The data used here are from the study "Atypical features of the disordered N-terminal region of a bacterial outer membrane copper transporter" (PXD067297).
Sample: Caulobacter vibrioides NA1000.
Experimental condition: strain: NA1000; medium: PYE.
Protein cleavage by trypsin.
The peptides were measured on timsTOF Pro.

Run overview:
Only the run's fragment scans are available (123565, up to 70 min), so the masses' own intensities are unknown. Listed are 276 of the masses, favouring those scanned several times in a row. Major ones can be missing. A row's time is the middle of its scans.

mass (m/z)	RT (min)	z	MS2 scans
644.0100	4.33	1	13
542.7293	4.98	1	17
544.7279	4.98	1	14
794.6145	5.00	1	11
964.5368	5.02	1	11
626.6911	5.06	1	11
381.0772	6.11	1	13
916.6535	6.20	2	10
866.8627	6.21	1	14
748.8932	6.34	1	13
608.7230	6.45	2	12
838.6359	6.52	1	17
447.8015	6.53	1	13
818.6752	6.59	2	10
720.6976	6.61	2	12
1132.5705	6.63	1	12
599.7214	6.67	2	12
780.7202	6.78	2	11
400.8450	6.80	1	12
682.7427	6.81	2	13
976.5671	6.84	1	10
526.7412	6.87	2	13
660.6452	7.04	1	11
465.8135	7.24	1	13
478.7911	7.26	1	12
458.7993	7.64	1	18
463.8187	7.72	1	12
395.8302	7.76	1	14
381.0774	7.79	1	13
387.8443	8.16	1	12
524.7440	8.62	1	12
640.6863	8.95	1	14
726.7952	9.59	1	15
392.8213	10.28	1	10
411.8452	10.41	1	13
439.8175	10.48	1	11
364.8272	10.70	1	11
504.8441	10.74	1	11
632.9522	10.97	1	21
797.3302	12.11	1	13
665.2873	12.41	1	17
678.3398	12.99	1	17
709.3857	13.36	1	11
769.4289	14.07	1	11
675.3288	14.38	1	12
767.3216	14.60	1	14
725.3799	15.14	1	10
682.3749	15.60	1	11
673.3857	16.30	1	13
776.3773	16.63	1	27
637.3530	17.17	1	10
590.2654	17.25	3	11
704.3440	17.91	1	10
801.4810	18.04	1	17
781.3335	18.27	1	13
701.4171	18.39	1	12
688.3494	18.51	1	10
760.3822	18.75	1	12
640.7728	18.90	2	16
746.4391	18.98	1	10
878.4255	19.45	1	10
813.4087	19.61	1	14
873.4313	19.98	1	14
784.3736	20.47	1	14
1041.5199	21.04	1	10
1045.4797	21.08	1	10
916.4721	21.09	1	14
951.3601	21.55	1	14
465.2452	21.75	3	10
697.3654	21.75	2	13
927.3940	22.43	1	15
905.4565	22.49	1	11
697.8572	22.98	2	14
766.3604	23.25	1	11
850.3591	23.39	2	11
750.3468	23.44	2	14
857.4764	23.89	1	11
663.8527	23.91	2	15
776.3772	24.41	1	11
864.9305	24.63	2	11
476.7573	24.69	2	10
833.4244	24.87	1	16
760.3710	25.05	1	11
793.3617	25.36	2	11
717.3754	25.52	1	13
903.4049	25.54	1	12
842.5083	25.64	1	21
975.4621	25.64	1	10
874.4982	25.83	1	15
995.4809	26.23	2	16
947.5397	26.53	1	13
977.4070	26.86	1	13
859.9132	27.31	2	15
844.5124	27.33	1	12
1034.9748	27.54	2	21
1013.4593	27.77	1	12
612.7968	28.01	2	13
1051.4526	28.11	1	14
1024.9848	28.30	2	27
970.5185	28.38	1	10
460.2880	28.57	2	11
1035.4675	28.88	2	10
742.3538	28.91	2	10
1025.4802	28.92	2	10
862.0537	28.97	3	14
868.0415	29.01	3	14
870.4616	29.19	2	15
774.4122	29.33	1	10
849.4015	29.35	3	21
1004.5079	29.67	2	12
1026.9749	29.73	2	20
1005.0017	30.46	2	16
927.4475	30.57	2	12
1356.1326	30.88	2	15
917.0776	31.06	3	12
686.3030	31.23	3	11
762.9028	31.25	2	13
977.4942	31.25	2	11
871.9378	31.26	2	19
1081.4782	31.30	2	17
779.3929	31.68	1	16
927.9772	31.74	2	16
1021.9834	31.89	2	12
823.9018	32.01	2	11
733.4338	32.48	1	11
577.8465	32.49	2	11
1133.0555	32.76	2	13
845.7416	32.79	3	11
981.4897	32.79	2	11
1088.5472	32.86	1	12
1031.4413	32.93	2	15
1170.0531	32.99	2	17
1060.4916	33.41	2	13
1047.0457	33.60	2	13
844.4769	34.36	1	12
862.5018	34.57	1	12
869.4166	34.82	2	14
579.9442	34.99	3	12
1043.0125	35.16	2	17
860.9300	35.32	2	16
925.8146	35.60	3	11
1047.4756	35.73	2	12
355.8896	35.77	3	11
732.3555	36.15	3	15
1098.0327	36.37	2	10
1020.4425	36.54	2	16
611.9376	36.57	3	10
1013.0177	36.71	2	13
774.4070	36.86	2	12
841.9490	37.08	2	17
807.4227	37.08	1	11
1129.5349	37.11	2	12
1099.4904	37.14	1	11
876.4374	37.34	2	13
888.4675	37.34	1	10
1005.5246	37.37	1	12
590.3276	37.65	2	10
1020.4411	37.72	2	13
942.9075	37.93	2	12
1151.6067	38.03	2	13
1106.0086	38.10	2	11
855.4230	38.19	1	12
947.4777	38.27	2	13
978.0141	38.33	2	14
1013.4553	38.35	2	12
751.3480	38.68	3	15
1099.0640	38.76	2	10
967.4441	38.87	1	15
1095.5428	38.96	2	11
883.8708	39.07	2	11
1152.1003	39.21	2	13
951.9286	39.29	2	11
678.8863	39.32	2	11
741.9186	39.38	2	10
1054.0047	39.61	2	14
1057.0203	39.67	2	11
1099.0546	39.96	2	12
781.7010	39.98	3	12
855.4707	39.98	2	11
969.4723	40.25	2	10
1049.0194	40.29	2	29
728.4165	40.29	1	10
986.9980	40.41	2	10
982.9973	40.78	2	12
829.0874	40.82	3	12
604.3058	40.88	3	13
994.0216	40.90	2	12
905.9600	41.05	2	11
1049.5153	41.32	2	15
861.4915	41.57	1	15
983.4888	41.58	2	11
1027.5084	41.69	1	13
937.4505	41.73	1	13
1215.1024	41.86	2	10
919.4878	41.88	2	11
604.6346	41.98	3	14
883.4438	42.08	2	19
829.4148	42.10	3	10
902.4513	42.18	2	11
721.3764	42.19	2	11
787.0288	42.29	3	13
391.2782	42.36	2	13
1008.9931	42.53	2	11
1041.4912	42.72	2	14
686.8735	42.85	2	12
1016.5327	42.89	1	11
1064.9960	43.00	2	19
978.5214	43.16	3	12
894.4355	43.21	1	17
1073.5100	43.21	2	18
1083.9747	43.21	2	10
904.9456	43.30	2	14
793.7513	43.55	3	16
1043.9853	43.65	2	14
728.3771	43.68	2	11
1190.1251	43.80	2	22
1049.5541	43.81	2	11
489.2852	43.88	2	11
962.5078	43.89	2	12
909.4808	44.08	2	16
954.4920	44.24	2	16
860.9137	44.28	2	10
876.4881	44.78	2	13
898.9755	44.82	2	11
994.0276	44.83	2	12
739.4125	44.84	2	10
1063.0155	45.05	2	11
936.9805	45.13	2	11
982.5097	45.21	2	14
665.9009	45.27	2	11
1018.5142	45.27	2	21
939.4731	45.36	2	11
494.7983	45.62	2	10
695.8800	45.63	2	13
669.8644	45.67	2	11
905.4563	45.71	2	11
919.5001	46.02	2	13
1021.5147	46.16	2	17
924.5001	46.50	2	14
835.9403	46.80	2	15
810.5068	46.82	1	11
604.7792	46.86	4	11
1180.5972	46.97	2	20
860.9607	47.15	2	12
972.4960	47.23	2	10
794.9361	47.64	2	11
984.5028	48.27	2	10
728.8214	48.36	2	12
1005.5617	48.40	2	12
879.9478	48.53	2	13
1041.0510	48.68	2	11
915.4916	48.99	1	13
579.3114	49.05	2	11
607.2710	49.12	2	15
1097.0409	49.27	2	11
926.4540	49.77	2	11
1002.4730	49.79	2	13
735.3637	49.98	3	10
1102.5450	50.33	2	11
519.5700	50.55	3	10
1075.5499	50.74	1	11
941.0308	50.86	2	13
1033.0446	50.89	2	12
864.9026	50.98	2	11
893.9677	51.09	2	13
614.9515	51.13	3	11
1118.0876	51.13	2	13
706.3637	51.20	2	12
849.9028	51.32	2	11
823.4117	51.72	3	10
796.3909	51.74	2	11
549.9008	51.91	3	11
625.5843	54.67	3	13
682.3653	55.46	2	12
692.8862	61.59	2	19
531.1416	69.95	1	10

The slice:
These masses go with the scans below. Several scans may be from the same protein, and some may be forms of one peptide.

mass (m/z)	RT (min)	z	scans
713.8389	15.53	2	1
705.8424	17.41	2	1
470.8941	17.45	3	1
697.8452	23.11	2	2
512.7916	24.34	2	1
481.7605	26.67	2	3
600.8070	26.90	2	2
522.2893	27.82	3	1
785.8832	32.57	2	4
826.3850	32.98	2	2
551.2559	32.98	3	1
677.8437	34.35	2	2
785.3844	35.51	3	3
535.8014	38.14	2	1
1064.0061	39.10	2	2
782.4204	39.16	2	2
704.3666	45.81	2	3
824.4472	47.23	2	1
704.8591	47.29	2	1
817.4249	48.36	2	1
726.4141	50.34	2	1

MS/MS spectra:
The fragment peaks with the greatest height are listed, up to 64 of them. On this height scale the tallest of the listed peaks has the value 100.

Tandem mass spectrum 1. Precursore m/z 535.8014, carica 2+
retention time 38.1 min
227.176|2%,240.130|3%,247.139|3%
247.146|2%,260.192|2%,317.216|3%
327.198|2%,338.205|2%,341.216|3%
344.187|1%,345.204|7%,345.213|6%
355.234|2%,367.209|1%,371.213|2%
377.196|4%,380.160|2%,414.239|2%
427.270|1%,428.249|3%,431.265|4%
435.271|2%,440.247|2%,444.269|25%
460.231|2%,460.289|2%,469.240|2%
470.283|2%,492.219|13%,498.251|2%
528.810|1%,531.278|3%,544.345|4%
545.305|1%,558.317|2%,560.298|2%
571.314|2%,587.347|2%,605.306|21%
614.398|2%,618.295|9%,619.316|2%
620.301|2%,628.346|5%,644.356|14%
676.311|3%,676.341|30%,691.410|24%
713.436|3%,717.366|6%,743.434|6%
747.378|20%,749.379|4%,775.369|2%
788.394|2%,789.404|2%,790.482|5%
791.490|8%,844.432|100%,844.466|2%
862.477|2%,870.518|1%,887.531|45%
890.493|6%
Peaks accounted for: y3 377.196, y4 492.219, y5 605.306, y6 676.341, y7 747.378, y8 844.432, b2 227.176
Sequence: LLPAALDMAR
Match confidence: 0.99
Protein: Enoyl-CoA hydratase/isomerase (CCNA_03180, A0A0H3CBM9)

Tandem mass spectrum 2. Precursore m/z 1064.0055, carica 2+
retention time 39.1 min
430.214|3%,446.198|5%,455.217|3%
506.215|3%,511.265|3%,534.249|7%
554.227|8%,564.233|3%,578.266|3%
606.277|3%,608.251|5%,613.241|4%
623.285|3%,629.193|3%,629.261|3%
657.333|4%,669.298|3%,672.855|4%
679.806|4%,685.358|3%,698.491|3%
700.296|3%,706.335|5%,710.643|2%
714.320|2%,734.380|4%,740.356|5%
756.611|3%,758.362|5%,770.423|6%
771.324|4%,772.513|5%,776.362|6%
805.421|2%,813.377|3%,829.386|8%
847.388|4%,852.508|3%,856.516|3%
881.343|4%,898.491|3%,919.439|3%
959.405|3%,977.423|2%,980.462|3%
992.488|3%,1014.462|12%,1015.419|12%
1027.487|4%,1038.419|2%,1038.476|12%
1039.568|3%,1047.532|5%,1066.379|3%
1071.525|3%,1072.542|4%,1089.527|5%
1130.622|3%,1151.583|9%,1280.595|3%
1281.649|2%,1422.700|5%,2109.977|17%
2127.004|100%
Peaks accounted for: y6 629.261, y7 700.296, y8 771.324, y11 1038.476, y12 1151.583, y13 1280.595, y15 1422.700, y22 2+ 1014.462, b9 776.362, b10 847.388, b12 1089.527, b9-H2O 758.362, b10-H2O 829.386, b12-H2O 1071.525, precursor 2127.004
Sequence: VASGMSATAAEIPGLAASADHAE
Match confidence: 0.90
Protein: Enoyl-CoA hydratase/isomerase (CCNA_03180, A0A0H3CBM9)

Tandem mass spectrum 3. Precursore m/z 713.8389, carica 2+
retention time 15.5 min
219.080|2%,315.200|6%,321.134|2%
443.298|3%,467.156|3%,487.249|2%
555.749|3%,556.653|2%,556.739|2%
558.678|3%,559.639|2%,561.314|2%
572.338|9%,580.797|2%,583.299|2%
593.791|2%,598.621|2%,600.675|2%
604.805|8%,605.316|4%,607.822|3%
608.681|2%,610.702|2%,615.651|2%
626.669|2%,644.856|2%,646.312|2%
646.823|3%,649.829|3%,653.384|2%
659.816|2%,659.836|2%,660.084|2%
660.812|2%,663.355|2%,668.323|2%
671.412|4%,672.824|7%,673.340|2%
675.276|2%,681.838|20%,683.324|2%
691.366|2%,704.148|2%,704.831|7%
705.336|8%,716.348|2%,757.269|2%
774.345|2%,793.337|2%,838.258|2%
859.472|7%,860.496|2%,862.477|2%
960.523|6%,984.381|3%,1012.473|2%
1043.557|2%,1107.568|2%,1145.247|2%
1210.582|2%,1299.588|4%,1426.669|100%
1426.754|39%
Peaks accounted for: y3 315.200, y4 443.298, y5 572.338, y6 671.412, y8 859.472, y9 960.523, y10 1107.568, y11 2+ 604.805, b2 219.080, b4 467.156, b9 984.381, b10 2+ 556.739, y10-CH4SO 1043.557, precursor-CH4SO 2+ 681.838, precursor-H2O 2+ 704.831, precursor-NH3 2+ 705.336, precursor 1426.669
Sequence: M[Oxidation]ATM[Oxidation]TGMVEKPAK
Match confidence: 0.99
Protein: UTP--glucose-1-phosphate uridylyltransferase (CCNA_03752, A0A0H3CCD6)

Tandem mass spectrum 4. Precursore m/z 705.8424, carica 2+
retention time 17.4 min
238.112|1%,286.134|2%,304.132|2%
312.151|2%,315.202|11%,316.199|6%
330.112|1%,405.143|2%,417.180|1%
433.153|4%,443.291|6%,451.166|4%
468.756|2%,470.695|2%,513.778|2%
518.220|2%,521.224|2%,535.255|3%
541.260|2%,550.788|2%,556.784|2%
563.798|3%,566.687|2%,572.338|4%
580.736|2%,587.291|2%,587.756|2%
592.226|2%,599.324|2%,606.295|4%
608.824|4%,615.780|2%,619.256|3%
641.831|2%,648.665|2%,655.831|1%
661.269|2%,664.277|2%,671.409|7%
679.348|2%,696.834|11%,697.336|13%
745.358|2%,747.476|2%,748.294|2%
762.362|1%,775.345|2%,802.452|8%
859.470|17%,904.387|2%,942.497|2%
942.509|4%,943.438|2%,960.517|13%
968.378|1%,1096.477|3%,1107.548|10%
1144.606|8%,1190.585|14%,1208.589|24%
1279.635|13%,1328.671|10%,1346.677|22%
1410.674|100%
Compared with scan 3, this peptide measures about 15.99 Da lighter. Recurring here: that scan's y3, y4, y5, y6, y8, y9 and y10. Shifted by that mass: scan 3's b4 to 451.166, b9 to 968.378.
Peaks accounted for: y3 315.202, y4 443.291, y5 572.338, y6 671.409, y7 802.452, y8 859.470, y9 960.517, y10 1107.548, y11 1208.589, y12 1279.635, b3 304.132, b4 451.166, b9 968.378, b10 1096.477, y9-H2O 942.509, y11-CH4SO 1144.606, y11-H2O 1190.585, b4-H2O 433.153, b8-CH4SO 775.345, b9-CH4SO 904.387, precursor-H2O 2+ 696.834, precursor-NH3 2+ 697.336, precursor 1410.674, GMVE internal 417.180
Sequence: MATM[Oxidation]TGMVEKPAK
Match confidence: 0.99
Protein: UTP--glucose-1-phosphate uridylyltransferase (CCNA_03752, A0A0H3CCD6)

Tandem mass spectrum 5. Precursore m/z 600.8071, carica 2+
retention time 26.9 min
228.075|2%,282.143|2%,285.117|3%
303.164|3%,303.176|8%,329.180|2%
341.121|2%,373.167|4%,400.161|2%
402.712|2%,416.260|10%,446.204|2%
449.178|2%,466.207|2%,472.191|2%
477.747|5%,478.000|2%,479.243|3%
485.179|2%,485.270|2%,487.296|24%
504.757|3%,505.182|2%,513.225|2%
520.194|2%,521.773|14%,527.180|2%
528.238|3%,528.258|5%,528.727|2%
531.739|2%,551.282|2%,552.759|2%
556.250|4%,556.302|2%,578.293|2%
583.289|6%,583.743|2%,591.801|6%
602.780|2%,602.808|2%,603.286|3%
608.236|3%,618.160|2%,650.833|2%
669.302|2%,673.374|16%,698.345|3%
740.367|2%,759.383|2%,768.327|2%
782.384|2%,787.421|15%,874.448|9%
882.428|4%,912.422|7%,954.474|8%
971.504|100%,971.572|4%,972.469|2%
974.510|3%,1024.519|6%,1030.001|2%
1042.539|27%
Peaks accounted for: y3 303.176, y4 416.260, y5 487.296, y6 673.374, y7 787.421, y8 874.448, y9 971.504, y10 1042.539, y10 2+ 521.773, b6 528.238, y9-NH3 954.474, y10-H2O 1024.519, b8-NH3 768.327, precursor-H2O 2+ 591.801, PSNWA internal 556.250
Sequence: GTAPSNWAIAGR
Match confidence: 0.99
Protein: UTP--glucose-1-phosphate uridylyltransferase (CCNA_03752, A0A0H3CCD6)

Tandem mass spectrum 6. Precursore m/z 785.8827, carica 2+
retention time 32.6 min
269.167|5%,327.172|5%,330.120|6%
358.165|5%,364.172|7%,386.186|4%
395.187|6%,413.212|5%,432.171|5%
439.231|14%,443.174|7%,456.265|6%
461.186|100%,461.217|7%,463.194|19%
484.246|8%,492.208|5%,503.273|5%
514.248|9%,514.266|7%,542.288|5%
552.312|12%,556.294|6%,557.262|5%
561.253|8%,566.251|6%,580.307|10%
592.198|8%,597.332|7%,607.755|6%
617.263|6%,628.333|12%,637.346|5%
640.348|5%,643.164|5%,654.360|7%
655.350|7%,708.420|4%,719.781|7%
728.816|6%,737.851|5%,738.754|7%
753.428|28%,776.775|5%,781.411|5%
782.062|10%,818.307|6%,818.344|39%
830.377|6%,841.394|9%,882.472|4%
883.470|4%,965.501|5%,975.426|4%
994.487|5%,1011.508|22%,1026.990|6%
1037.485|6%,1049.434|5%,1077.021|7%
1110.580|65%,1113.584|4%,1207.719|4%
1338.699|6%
Peaks accounted for: y4 461.186, y7 818.344, b6 484.246, b7 597.332, b8 654.360, b9 753.428, b10 882.472, b11 1011.508, b12 1110.580, y4-H2O 443.174, b7-NH3 580.307, b11-NH3 994.487, b10 iso1 883.470
Sequence: VGGGNVIGVEEVPESE
Match confidence: 0.90
Protein: UTP--glucose-1-phosphate uridylyltransferase (CCNA_03752, A0A0H3CCD6)

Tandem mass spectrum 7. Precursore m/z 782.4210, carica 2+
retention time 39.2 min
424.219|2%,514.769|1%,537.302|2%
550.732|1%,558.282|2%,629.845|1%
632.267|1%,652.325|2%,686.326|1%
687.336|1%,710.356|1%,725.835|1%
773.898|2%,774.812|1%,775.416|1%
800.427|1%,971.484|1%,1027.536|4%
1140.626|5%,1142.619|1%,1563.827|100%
Peaks accounted for: y3 424.219, y4 537.302, y5 652.325, b5 558.282, b9 1027.536, b10 1140.626, precursor 1563.827
Sequence: RAC[Carbamidomethyl]LGQLIDLYNK
Match confidence: 0.90
Protein: UTP--glucose-1-phosphate uridylyltransferase (CCNA_03752, A0A0H3CCD6)

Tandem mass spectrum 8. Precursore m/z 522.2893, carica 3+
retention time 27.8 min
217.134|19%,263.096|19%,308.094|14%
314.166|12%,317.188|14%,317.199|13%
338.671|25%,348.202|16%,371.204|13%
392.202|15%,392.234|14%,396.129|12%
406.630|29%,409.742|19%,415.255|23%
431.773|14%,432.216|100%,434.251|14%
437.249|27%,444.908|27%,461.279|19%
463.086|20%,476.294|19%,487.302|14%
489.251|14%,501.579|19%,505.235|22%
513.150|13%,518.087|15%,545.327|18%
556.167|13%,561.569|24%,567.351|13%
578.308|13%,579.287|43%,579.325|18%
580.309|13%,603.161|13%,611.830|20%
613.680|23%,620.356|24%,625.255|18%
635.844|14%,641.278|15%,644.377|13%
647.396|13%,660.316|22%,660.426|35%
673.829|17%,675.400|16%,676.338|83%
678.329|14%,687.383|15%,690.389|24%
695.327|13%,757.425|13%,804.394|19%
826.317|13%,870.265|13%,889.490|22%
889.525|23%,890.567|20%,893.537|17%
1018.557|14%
Peaks accounted for: y3 317.188, y4 432.216, y5 579.287, y6 676.338, y6 2+ 338.671, y8 804.394, b4 434.251, b6 660.426, b8 2+ 409.742, b9 889.525, PHL internal 348.202, KPHL internal 476.294
Sequence: AKPHLLTGAPFDAAR
Match confidence: 0.99
Protein: Enoyl-CoA hydratase/isomerase (CCNA_03180, A0A0H3CBM9)

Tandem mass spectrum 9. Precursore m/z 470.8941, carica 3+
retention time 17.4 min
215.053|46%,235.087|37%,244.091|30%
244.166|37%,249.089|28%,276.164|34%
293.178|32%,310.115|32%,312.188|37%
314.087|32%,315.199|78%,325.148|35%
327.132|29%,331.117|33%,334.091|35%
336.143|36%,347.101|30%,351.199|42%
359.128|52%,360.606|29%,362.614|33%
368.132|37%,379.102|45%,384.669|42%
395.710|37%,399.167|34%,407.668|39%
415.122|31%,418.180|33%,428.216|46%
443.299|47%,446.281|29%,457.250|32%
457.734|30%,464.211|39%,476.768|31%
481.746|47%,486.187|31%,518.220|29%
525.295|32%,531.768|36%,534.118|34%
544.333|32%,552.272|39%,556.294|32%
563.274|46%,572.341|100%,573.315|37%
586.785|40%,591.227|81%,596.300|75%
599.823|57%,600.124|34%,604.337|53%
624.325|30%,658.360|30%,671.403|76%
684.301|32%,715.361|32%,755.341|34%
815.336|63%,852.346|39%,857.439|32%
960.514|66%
The same neutral mass as scan 4, at another charge and at about the same time. Shared peaks include scan 4's y3, y4, y5, y6 and y9.
Peaks accounted for: y3 315.199, y4 443.299, y5 572.341, y6 671.403, y9 960.514, y11-NH3 2+ 596.300, b6-H2O 591.227
Sequence: MATM[Oxidation]TGMVEKPAK
Match confidence: 0.55
Next best: M[Oxidation]ATMTGMVEKPAK (prob. 0.35)
Positional isomers that this scan does not fully resolve.
Protein: UTP--glucose-1-phosphate uridylyltransferase (CCNA_03752, A0A0H3CCD6)

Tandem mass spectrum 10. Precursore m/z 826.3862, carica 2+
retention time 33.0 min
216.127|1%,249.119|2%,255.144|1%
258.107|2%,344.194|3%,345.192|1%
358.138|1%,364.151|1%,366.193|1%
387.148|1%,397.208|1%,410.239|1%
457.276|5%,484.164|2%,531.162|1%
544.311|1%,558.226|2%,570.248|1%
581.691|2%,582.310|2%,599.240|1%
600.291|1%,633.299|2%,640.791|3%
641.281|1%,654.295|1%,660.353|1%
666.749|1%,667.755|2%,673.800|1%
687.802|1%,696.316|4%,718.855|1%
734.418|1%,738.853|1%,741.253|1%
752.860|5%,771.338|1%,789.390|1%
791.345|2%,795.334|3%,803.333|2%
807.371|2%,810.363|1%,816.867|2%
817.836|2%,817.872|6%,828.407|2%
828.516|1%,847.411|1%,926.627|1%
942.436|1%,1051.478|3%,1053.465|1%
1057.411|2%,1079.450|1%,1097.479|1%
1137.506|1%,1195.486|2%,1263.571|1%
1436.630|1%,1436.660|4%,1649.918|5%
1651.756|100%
Peaks accounted for: y5 641.281, y9 1195.486, y12 1436.630, b4 344.194, b5 457.276, b11 1263.571, b12 2+ 696.316, b13 2+ 752.860, y6-NH3 771.338, b3-H2O 255.144, b12-NH3 2+ 687.802, precursor-NH3 2+ 817.872, precursor 1651.756
Sequence: SKGAIEDYFDHQIE
Match confidence: 0.99
Protein: UTP--glucose-1-phosphate uridylyltransferase (CCNA_03752, A0A0H3CCD6)

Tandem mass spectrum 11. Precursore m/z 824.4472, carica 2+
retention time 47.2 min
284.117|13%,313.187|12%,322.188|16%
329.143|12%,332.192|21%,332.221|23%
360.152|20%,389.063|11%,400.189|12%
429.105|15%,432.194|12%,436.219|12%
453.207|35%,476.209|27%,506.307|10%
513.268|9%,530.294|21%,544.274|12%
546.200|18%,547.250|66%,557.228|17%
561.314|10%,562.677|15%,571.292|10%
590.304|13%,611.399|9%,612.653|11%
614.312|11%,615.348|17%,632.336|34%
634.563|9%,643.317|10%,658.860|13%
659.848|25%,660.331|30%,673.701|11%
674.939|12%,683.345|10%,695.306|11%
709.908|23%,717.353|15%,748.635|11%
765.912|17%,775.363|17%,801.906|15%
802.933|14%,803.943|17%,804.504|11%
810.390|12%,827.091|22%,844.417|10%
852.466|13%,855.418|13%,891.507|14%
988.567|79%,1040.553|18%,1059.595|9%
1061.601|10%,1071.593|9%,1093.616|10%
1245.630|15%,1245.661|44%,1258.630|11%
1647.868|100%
Peaks accounted for: y2 322.188, y4 506.307, y8 891.507, y9 988.567, y10 1059.595, y10 2+ 530.294, y12 1245.661, y13 2+ 658.860, b3 332.192, b7 660.331, b9 844.417, b6-H2O 571.292, AGEA internal 329.143
Sequence: IAFAGEAPSGQILAFR
Match confidence: 0.99
Protein: tRNA 2-methylthioadenosine synthase-like protein (CCNA_03798, A0A0H3CEE4)

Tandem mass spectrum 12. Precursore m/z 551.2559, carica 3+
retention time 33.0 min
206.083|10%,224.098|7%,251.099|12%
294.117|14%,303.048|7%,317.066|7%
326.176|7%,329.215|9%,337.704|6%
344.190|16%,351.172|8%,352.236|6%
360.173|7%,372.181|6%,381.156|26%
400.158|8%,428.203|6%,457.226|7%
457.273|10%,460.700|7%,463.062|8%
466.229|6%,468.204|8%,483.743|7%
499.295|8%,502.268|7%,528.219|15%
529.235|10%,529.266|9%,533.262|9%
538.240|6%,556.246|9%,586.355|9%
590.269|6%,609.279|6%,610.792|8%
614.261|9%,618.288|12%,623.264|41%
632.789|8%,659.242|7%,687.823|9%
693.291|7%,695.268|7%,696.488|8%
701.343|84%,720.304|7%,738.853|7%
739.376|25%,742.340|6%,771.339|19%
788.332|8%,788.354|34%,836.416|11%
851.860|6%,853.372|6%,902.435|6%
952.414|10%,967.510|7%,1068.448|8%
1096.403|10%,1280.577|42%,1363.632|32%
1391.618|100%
Peaks accounted for: y6 788.354, b4 344.190, b5 457.273, b7 701.343, b7 2+ 351.172, b12 1391.618, b4-H2O 326.176, FDH internal 400.158, FDHQ internal 528.219
Sequence: SKGAIEDYFDHQIE
Match confidence: 0.70
Protein: UTP--glucose-1-phosphate uridylyltransferase (CCNA_03752, A0A0H3CCD6), if the peptide is right

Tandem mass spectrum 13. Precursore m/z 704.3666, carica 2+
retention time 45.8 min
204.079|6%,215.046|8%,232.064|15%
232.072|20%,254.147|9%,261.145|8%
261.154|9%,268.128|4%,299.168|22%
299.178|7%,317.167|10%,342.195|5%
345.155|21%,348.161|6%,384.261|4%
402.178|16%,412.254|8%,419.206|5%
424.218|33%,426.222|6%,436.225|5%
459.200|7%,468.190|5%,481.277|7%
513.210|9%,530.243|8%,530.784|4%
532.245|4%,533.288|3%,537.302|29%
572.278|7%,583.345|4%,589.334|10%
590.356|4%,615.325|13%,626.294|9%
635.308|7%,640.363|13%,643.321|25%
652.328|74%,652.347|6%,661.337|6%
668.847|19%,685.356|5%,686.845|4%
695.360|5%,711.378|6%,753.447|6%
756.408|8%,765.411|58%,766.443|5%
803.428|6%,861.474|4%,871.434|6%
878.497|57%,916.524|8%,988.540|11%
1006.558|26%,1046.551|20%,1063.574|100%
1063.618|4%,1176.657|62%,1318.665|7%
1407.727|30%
Relative to scan 7, the neutral mass is about 156.11 Da lighter. The peaks in common include that scan's y3, y4 and y5. Shifted by that mass: scan 7's b5 to 402.178 (b4 here), b9 to 871.434 (b8 here).
Peaks accounted for: y2 261.154, y3 424.218, y4 537.302, y5 652.328, y6 765.411, y7 878.497, y8 1006.558, y9 1063.574, y10 1176.657, y11 2+ 668.847, b2 232.072, b3 345.155, b4 402.178, b5 530.243, b6 643.321, b7 756.408, b8 871.434, y5-NH3 635.308, y7-NH3 861.474, y8-H2O 988.540, y9-NH3 1046.551, y11-H2O 1318.665, b5-NH3 513.210, b6-NH3 626.294, a2 204.079, a3 317.167, a6 615.325, precursor-H2O 2+ 695.360, precursor 1407.727, LGQ internal 299.168, LGQL internal 412.254, C[Carbamidomethyl]LGQ internal 459.200
Sequence: AC[Carbamidomethyl]LGQLIDLYNK
Match confidence: 0.99
Protein: UTP--glucose-1-phosphate uridylyltransferase (CCNA_03752, A0A0H3CCD6)

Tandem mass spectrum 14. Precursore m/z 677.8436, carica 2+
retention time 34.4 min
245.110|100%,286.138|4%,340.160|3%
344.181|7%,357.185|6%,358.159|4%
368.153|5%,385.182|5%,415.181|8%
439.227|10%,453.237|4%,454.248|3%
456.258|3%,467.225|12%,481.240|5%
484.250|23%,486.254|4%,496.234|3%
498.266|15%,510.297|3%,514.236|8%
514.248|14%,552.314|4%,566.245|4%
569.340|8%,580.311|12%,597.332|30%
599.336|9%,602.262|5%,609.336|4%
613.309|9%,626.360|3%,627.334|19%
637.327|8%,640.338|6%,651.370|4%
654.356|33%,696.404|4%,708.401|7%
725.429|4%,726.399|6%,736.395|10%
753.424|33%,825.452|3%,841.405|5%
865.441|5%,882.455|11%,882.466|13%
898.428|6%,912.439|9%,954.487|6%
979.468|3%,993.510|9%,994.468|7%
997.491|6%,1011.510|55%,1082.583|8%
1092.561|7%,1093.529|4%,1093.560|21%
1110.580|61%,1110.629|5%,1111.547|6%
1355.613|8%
Against scan 6, the neutral mass is about 216.08 Da lighter. Recurring here: scan 6's b6, b7, b8, b9, b10, b11 and b12. Moved by the same mass: that scan's y4 to 245.110 (y2 here), y7 to 602.262 (y5 here).
Peaks accounted for: y2 245.110, y3 344.181, y5 602.262, b5 385.182, b6 484.250, b7 597.332, b8 654.356, b9 753.424, b10 882.466, b11 1011.510, b12 1110.580, b5-NH3 368.153, b6-NH3 467.225, b7-NH3 580.311, b8-NH3 637.327, b9-NH3 736.395, b10-NH3 865.441, b11-H2O 993.510, b11-NH3 994.468, b12-H2O 1092.561, b12-NH3 1093.560, a5 357.185, a6 456.258, a7 569.340, a8 626.360, a9 725.429, a12 1082.583, GVE internal 286.138, VEE internal 358.159, GVEE internal 415.181
Sequence: VGGGNVIGVEEVPE
Match confidence: 0.99
Protein: UTP--glucose-1-phosphate uridylyltransferase (CCNA_03752, A0A0H3CCD6)

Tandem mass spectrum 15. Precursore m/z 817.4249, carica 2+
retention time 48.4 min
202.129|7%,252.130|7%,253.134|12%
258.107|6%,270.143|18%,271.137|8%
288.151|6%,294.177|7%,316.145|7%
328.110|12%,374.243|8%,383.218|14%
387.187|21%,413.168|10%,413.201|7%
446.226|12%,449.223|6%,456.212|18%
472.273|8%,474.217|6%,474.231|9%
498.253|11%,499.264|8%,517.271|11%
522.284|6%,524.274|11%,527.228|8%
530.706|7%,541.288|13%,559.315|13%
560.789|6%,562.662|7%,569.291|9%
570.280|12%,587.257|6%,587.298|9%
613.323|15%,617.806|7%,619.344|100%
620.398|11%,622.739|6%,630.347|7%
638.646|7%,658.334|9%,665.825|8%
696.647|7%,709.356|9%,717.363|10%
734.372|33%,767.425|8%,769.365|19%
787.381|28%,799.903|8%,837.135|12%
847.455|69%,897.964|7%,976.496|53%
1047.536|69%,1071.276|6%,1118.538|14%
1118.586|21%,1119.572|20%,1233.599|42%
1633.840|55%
Peaks accounted for: y2 294.177, y4 522.284, y5 619.344, y6 734.372, y7 847.455, y8 976.496, y9 1047.536, y9 2+ 524.274, y10 1118.586, y11 1233.599, y13 2+ 717.363, b3 288.151, b6 587.298, b7 658.334, b8 787.381, b3-H2O 270.143, b5-H2O 498.253, b6-H2O 569.291, b8-H2O 769.365, a7 630.347, DAA internal 258.107, SIDA internal 387.187
Sequence: LSSIDAAEIDPDLFK
Match confidence: 0.90
Protein: tRNA 2-methylthioadenosine synthase-like protein (CCNA_03798, A0A0H3CEE4)

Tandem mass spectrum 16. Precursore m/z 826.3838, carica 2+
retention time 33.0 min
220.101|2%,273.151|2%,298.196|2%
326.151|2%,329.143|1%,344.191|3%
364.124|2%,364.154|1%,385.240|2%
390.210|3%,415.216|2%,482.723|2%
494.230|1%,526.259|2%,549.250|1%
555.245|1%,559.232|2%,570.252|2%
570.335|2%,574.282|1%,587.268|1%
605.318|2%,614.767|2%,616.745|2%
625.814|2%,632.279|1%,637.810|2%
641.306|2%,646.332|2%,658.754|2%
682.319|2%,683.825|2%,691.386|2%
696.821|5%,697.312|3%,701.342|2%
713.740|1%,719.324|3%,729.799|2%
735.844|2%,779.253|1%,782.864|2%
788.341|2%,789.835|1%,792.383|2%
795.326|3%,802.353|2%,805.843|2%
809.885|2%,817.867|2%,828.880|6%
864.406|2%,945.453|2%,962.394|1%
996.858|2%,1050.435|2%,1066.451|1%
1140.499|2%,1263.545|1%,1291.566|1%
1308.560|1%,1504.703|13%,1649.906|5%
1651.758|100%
Peaks accounted for: y4 526.259, y6 788.341, y8 1066.451, y10 1308.560, y13 2+ 782.864, b3 273.151, b4 344.191, b7 701.342, b8 864.406, b11 1263.545, b11 2+ 632.279, b13 1504.703, y10-NH3 1291.566, b10-NH3 2+ 555.245, precursor-NH3 2+ 817.867, precursor 1651.758
Sequence: SKGAIEDYFDHQIE
Match confidence: 0.99
Protein: UTP--glucose-1-phosphate uridylyltransferase (CCNA_03752, A0A0H3CCD6)

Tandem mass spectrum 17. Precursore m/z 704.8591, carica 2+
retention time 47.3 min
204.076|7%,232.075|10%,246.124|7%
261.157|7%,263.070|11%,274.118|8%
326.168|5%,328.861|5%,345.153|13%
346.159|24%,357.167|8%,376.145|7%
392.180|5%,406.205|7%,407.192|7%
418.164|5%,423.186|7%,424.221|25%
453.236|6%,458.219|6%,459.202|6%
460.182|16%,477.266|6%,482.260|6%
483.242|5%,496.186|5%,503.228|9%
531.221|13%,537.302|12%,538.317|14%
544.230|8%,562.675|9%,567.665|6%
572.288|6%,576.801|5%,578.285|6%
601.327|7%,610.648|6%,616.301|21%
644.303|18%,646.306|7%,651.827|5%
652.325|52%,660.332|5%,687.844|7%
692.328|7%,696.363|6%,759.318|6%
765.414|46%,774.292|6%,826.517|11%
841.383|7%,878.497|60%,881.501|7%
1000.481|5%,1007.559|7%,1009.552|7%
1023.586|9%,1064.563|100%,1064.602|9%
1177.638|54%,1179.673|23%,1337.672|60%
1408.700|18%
Relative to scan 13, the neutral mass is about 0.99 Da heavier. Shared peaks include that scan's b2, b3, y2, y3, y4, y5, y6 and y7. Moved by the same mass: that scan's b5 to 531.221, b6 to 644.303, y8 to 1007.559, y9 to 1064.563, y10 to 1177.638.
Peaks accounted for: y2 261.157, y3 424.221, y4 537.302, y5 652.325, y6 765.414, y7 878.497, y8 1007.559, y9 1064.563, y10 1177.638, y11 1337.672, b2 232.075, b3 345.153, b5 531.221, b6 644.303, y3-H2O 406.205, y3-NH3 407.192, y11-H2O 2+ 660.332, a2 204.076, a5 503.228, DLY internal 392.180, C[Carbamidomethyl]LGQ[Deamidated] internal 460.182
Sequence: AC[Carbamidomethyl]LGQ[Deamidated]LIDLYNK
Match confidence: 0.95
Protein: UTP--glucose-1-phosphate uridylyltransferase (CCNA_03752, A0A0H3CCD6)

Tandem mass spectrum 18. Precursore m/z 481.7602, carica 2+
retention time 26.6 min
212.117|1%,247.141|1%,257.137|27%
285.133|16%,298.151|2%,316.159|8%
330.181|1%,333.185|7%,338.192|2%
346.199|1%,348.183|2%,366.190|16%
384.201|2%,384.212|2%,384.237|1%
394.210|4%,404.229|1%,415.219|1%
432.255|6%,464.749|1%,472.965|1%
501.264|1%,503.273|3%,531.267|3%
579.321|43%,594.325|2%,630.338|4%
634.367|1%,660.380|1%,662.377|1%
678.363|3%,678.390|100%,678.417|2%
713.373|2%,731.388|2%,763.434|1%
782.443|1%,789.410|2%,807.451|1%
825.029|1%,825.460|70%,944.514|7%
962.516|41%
Peaks accounted for: y3 333.185, y4 432.255, y5 579.321, y6 678.390, y7 825.460, b2 285.133, b3 384.201, b4 531.267, b5 630.338, b6 731.388, b6 2+ 366.190, y3-NH3 316.159, y6-H2O 660.380, y7-H2O 807.451, y7-H2O 2+ 404.229, b6-H2O 713.373, a2 257.137, a4 503.273, precursor 962.516, FV internal 247.141, FVF internal 394.210
Sequence: HFVFVTGR
Match confidence: 0.99
Protein: UTP--glucose-1-phosphate uridylyltransferase (CCNA_03752, A0A0H3CCD6)

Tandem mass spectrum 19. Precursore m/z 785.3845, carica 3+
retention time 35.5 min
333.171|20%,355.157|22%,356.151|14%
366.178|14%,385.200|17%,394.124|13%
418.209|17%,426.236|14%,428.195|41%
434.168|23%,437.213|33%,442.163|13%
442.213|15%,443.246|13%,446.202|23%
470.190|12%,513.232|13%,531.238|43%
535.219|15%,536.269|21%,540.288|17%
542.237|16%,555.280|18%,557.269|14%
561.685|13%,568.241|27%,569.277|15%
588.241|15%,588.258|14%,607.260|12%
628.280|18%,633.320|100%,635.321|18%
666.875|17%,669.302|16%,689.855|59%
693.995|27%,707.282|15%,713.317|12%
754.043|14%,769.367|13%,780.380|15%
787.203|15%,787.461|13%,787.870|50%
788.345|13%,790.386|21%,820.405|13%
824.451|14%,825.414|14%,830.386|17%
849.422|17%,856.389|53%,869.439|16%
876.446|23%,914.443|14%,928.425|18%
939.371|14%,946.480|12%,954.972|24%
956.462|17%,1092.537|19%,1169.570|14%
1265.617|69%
Peaks accounted for: y7 769.367, y8 856.389, y13 1265.617, y13 2+ 633.320, y14 2+ 689.855, y17 2+ 825.414, y23 2+ 1092.537, b5 446.202, b21 2+ 954.972, b5-H2O 428.195, a5 418.209
Sequence: VASGMSATAAEIPGLAASADHAEAR
Match confidence: 0.90
Protein: Enoyl-CoA hydratase/isomerase (CCNA_03180, A0A0H3CBM9)

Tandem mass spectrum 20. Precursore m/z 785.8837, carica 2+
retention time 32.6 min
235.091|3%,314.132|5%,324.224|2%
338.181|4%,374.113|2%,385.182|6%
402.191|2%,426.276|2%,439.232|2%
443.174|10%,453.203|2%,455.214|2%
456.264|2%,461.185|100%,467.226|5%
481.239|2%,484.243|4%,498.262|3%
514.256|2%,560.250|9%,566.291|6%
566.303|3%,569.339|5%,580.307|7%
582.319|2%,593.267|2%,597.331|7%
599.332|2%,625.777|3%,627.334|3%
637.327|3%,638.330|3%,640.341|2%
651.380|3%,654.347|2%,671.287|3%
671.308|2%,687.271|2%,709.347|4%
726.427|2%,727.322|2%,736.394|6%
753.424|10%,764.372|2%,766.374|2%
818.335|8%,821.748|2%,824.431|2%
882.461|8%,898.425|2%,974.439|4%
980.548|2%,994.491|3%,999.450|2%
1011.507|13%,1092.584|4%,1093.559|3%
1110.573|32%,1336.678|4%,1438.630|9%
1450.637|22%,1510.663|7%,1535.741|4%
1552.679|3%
Same precursor as scan 6 and at about the same time. The peaks in common include scan 6's b7, b8, b9, b10, b11, b12, y4 and y7.
Peaks accounted for: y2 235.091, y4 461.185, y5 560.250, y7 818.335, y9 974.439, b5 385.182, b6 484.243, b7 597.331, b8 654.347, b9 753.424, b10 882.461, b11 1011.507, b12 1110.573, b14 1336.678, y4-H2O 443.174, y6-H2O 671.287, b6-NH3 467.226, b7-NH3 580.307, b8-NH3 637.327, b9-NH3 736.394, b11-NH3 994.491, b12-NH3 1093.559, a7 569.339, PES internal 314.132, EEVP internal 455.214
Sequence: VGGGNVIGVEEVPESE
Match confidence: 0.99
Protein: UTP--glucose-1-phosphate uridylyltransferase (CCNA_03752, A0A0H3CCD6)

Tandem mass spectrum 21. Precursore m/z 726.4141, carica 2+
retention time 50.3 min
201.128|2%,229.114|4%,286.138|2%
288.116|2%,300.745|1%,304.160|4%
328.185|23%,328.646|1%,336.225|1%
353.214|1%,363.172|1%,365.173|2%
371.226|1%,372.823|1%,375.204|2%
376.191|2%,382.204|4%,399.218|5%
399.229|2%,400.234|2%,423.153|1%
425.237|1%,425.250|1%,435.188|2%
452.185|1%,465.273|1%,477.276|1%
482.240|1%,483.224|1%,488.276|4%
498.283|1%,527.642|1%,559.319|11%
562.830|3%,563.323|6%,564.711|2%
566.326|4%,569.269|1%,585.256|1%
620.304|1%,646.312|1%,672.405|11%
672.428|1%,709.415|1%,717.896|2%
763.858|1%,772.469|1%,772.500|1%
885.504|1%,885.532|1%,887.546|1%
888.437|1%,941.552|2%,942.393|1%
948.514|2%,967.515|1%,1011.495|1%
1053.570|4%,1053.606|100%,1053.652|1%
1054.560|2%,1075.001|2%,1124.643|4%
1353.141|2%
Peaks accounted for: y2 304.160, y3 375.204, y4 488.276, y5 559.319, y6 672.405, y8 885.504, y10 1053.606, y11 1124.643, y11 2+ 562.830, b3 328.185, b4 399.229, precursor-NH3 2+ 717.896, DVA internal 286.138, PANVLA internal 566.326
Sequence: LDVAPANVLALAER
Match confidence: 0.99
Protein: Enoyl-CoA hydratase/isomerase (CCNA_03180, A0A0H3CBM9)

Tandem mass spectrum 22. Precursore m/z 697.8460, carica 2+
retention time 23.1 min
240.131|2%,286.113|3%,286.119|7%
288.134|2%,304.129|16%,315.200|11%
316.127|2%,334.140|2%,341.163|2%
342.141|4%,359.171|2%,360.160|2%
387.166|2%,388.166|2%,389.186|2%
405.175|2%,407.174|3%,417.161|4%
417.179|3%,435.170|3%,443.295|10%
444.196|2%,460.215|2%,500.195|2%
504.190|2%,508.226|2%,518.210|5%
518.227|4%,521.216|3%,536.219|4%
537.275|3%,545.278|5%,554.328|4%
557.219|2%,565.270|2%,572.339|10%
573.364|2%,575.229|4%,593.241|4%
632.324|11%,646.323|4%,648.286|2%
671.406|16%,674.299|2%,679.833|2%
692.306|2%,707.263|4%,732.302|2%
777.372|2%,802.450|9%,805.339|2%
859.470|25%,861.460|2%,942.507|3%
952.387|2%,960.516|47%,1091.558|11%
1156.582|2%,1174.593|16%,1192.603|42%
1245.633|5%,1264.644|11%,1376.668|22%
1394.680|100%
Compared with scan 4, this peptide measures about 15.99 Da lighter. The peaks in common include scan 4's b3, y3, y4, y5, y6, y7, y8 and y9. Moved by the same mass: that scan's b4 to 435.170, b9 to 952.387, y10 to 1091.558, y11 to 1192.603.
Peaks accounted for: y3 315.200, y4 443.295, y5 572.339, y6 671.406, y7 802.450, y8 859.470, y9 960.516, y10 1091.558, y11 1192.603, y12 2+ 632.324, b3 304.129, b4 435.170, b5 536.219, b6 593.241, b9 952.387, y5-H2O 554.328, y9-H2O 942.507, y10-H2O 2+ 537.275, y11-H2O 1174.593, y12-H2O 1245.633, b3-H2O 286.119, b4-H2O 417.161, b5-H2O 518.210, b6-H2O 575.229, b8-H2O 805.339, a4 407.174, a5 508.226, precursor 1394.680, TMT internal 334.140, MVE internal 360.160, TGMV internal 389.186, GMVE internal 417.179
Sequence: MATMTGMVEKPAK
Match confidence: 0.99
Protein: UTP--glucose-1-phosphate uridylyltransferase (CCNA_03752, A0A0H3CCD6)

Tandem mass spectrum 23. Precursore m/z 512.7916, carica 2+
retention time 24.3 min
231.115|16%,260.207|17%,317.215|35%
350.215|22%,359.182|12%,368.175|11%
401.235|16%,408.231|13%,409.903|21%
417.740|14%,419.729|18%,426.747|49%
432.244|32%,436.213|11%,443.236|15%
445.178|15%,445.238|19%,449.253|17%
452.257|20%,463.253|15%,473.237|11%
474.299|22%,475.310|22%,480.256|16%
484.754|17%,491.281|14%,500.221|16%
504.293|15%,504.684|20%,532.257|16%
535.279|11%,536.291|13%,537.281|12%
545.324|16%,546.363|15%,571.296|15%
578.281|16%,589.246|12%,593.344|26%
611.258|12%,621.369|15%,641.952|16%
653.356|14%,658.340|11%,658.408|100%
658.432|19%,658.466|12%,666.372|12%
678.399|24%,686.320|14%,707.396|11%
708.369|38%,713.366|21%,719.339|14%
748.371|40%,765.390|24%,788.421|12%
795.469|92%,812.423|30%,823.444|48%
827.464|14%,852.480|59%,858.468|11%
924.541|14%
Peaks accounted for: y3 317.215, y4 432.244, y5 545.324, y6 658.408, y7 795.469, y8 852.480, y8 2+ 426.747, b5 480.256, b6 593.344, b7 708.369, b8 765.390, y8-H2O 2+ 417.740, a5 452.257
Sequence: TAGHLIDGLK
Match confidence: 0.99
Protein: tRNA 2-methylthioadenosine synthase-like protein (CCNA_03798, A0A0H3CEE4)

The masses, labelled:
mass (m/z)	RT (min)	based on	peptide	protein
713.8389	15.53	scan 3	M[Oxidation]ATM[Oxidation]TGMVEKPAK	UTP--glucose-1-phosphate uridylyltransferase (A0A0H3CCD6)
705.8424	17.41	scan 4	MATM[Oxidation]TGMVEKPAK	UTP--glucose-1-phosphate uridylyltransferase (A0A0H3CCD6)
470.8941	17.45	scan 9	MATM[Oxidation]TGMVEKPAK (site uncertain)	UTP--glucose-1-phosphate uridylyltransferase (A0A0H3CCD6)
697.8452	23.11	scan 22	MATMTGMVEKPAK	UTP--glucose-1-phosphate uridylyltransferase (A0A0H3CCD6)
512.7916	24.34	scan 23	TAGHLIDGLK	tRNA 2-methylthioadenosine synthase-like protein (A0A0H3CEE4)
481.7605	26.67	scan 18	HFVFVTGR	UTP--glucose-1-phosphate uridylyltransferase (A0A0H3CCD6)
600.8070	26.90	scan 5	GTAPSNWAIAGR	UTP--glucose-1-phosphate uridylyltransferase (A0A0H3CCD6)
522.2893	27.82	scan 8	AKPHLLTGAPFDAAR	Enoyl-CoA hydratase/isomerase (A0A0H3CBM9)
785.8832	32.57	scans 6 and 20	VGGGNVIGVEEVPESE	UTP--glucose-1-phosphate uridylyltransferase (A0A0H3CCD6)
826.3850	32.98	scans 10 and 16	SKGAIEDYFDHQIE	UTP--glucose-1-phosphate uridylyltransferase (A0A0H3CCD6)
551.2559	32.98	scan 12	SKGAIEDYFDHQIE (uncertain)	UTP--glucose-1-phosphate uridylyltransferase (A0A0H3CCD6), if the peptide is right
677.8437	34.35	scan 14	VGGGNVIGVEEVPE	UTP--glucose-1-phosphate uridylyltransferase (A0A0H3CCD6)
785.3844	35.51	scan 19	VASGMSATAAEIPGLAASADHAEAR	Enoyl-CoA hydratase/isomerase (A0A0H3CBM9)
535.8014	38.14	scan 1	LLPAALDMAR	Enoyl-CoA hydratase/isomerase (A0A0H3CBM9)
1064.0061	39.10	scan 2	VASGMSATAAEIPGLAASADHAE	Enoyl-CoA hydratase/isomerase (A0A0H3CBM9)
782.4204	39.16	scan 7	RAC[Carbamidomethyl]LGQLIDLYNK	UTP--glucose-1-phosphate uridylyltransferase (A0A0H3CCD6)
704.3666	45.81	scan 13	AC[Carbamidomethyl]LGQLIDLYNK	UTP--glucose-1-phosphate uridylyltransferase (A0A0H3CCD6)
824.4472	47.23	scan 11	IAFAGEAPSGQILAFR	tRNA 2-methylthioadenosine synthase-like protein (A0A0H3CEE4)
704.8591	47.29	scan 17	AC[Carbamidomethyl]LGQ[Deamidated]LIDLYNK	UTP--glucose-1-phosphate uridylyltransferase (A0A0H3CCD6)
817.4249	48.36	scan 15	LSSIDAAEIDPDLFK	tRNA 2-methylthioadenosine synthase-like protein (A0A0H3CEE4)
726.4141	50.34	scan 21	LDVAPANVLALAER	Enoyl-CoA hydratase/isomerase (A0A0H3CBM9)

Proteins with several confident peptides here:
- Scans 1, 2, 8, 19 and 21: 5 peptides of Enoyl-CoA hydratase/isomerase (CCNA_03180, A0A0H3CBM9). These scans cover residues 16-29, 150-164, 180-189 and 205-229 of its 243 residues.
- Scans 3, 4, 5, 6, 7, 9, 10, 13, 14, 16, 17, 18, 20 and 22: 8 peptides of UTP--glucose-1-phosphate uridylyltransferase (CCNA_03752, A0A0H3CCD6). These scans cover residues 59-80, 147-175 and 191-215 of its 298 residues. Scan 12 may belong here too.
- Scans 11, 15 and 23: 3 peptides of tRNA 2-methylthioadenosine synthase-like protein (CCNA_03798, A0A0H3CEE4). These scans cover residues 147-156, 247-261 and 413-428 of its 443 residues.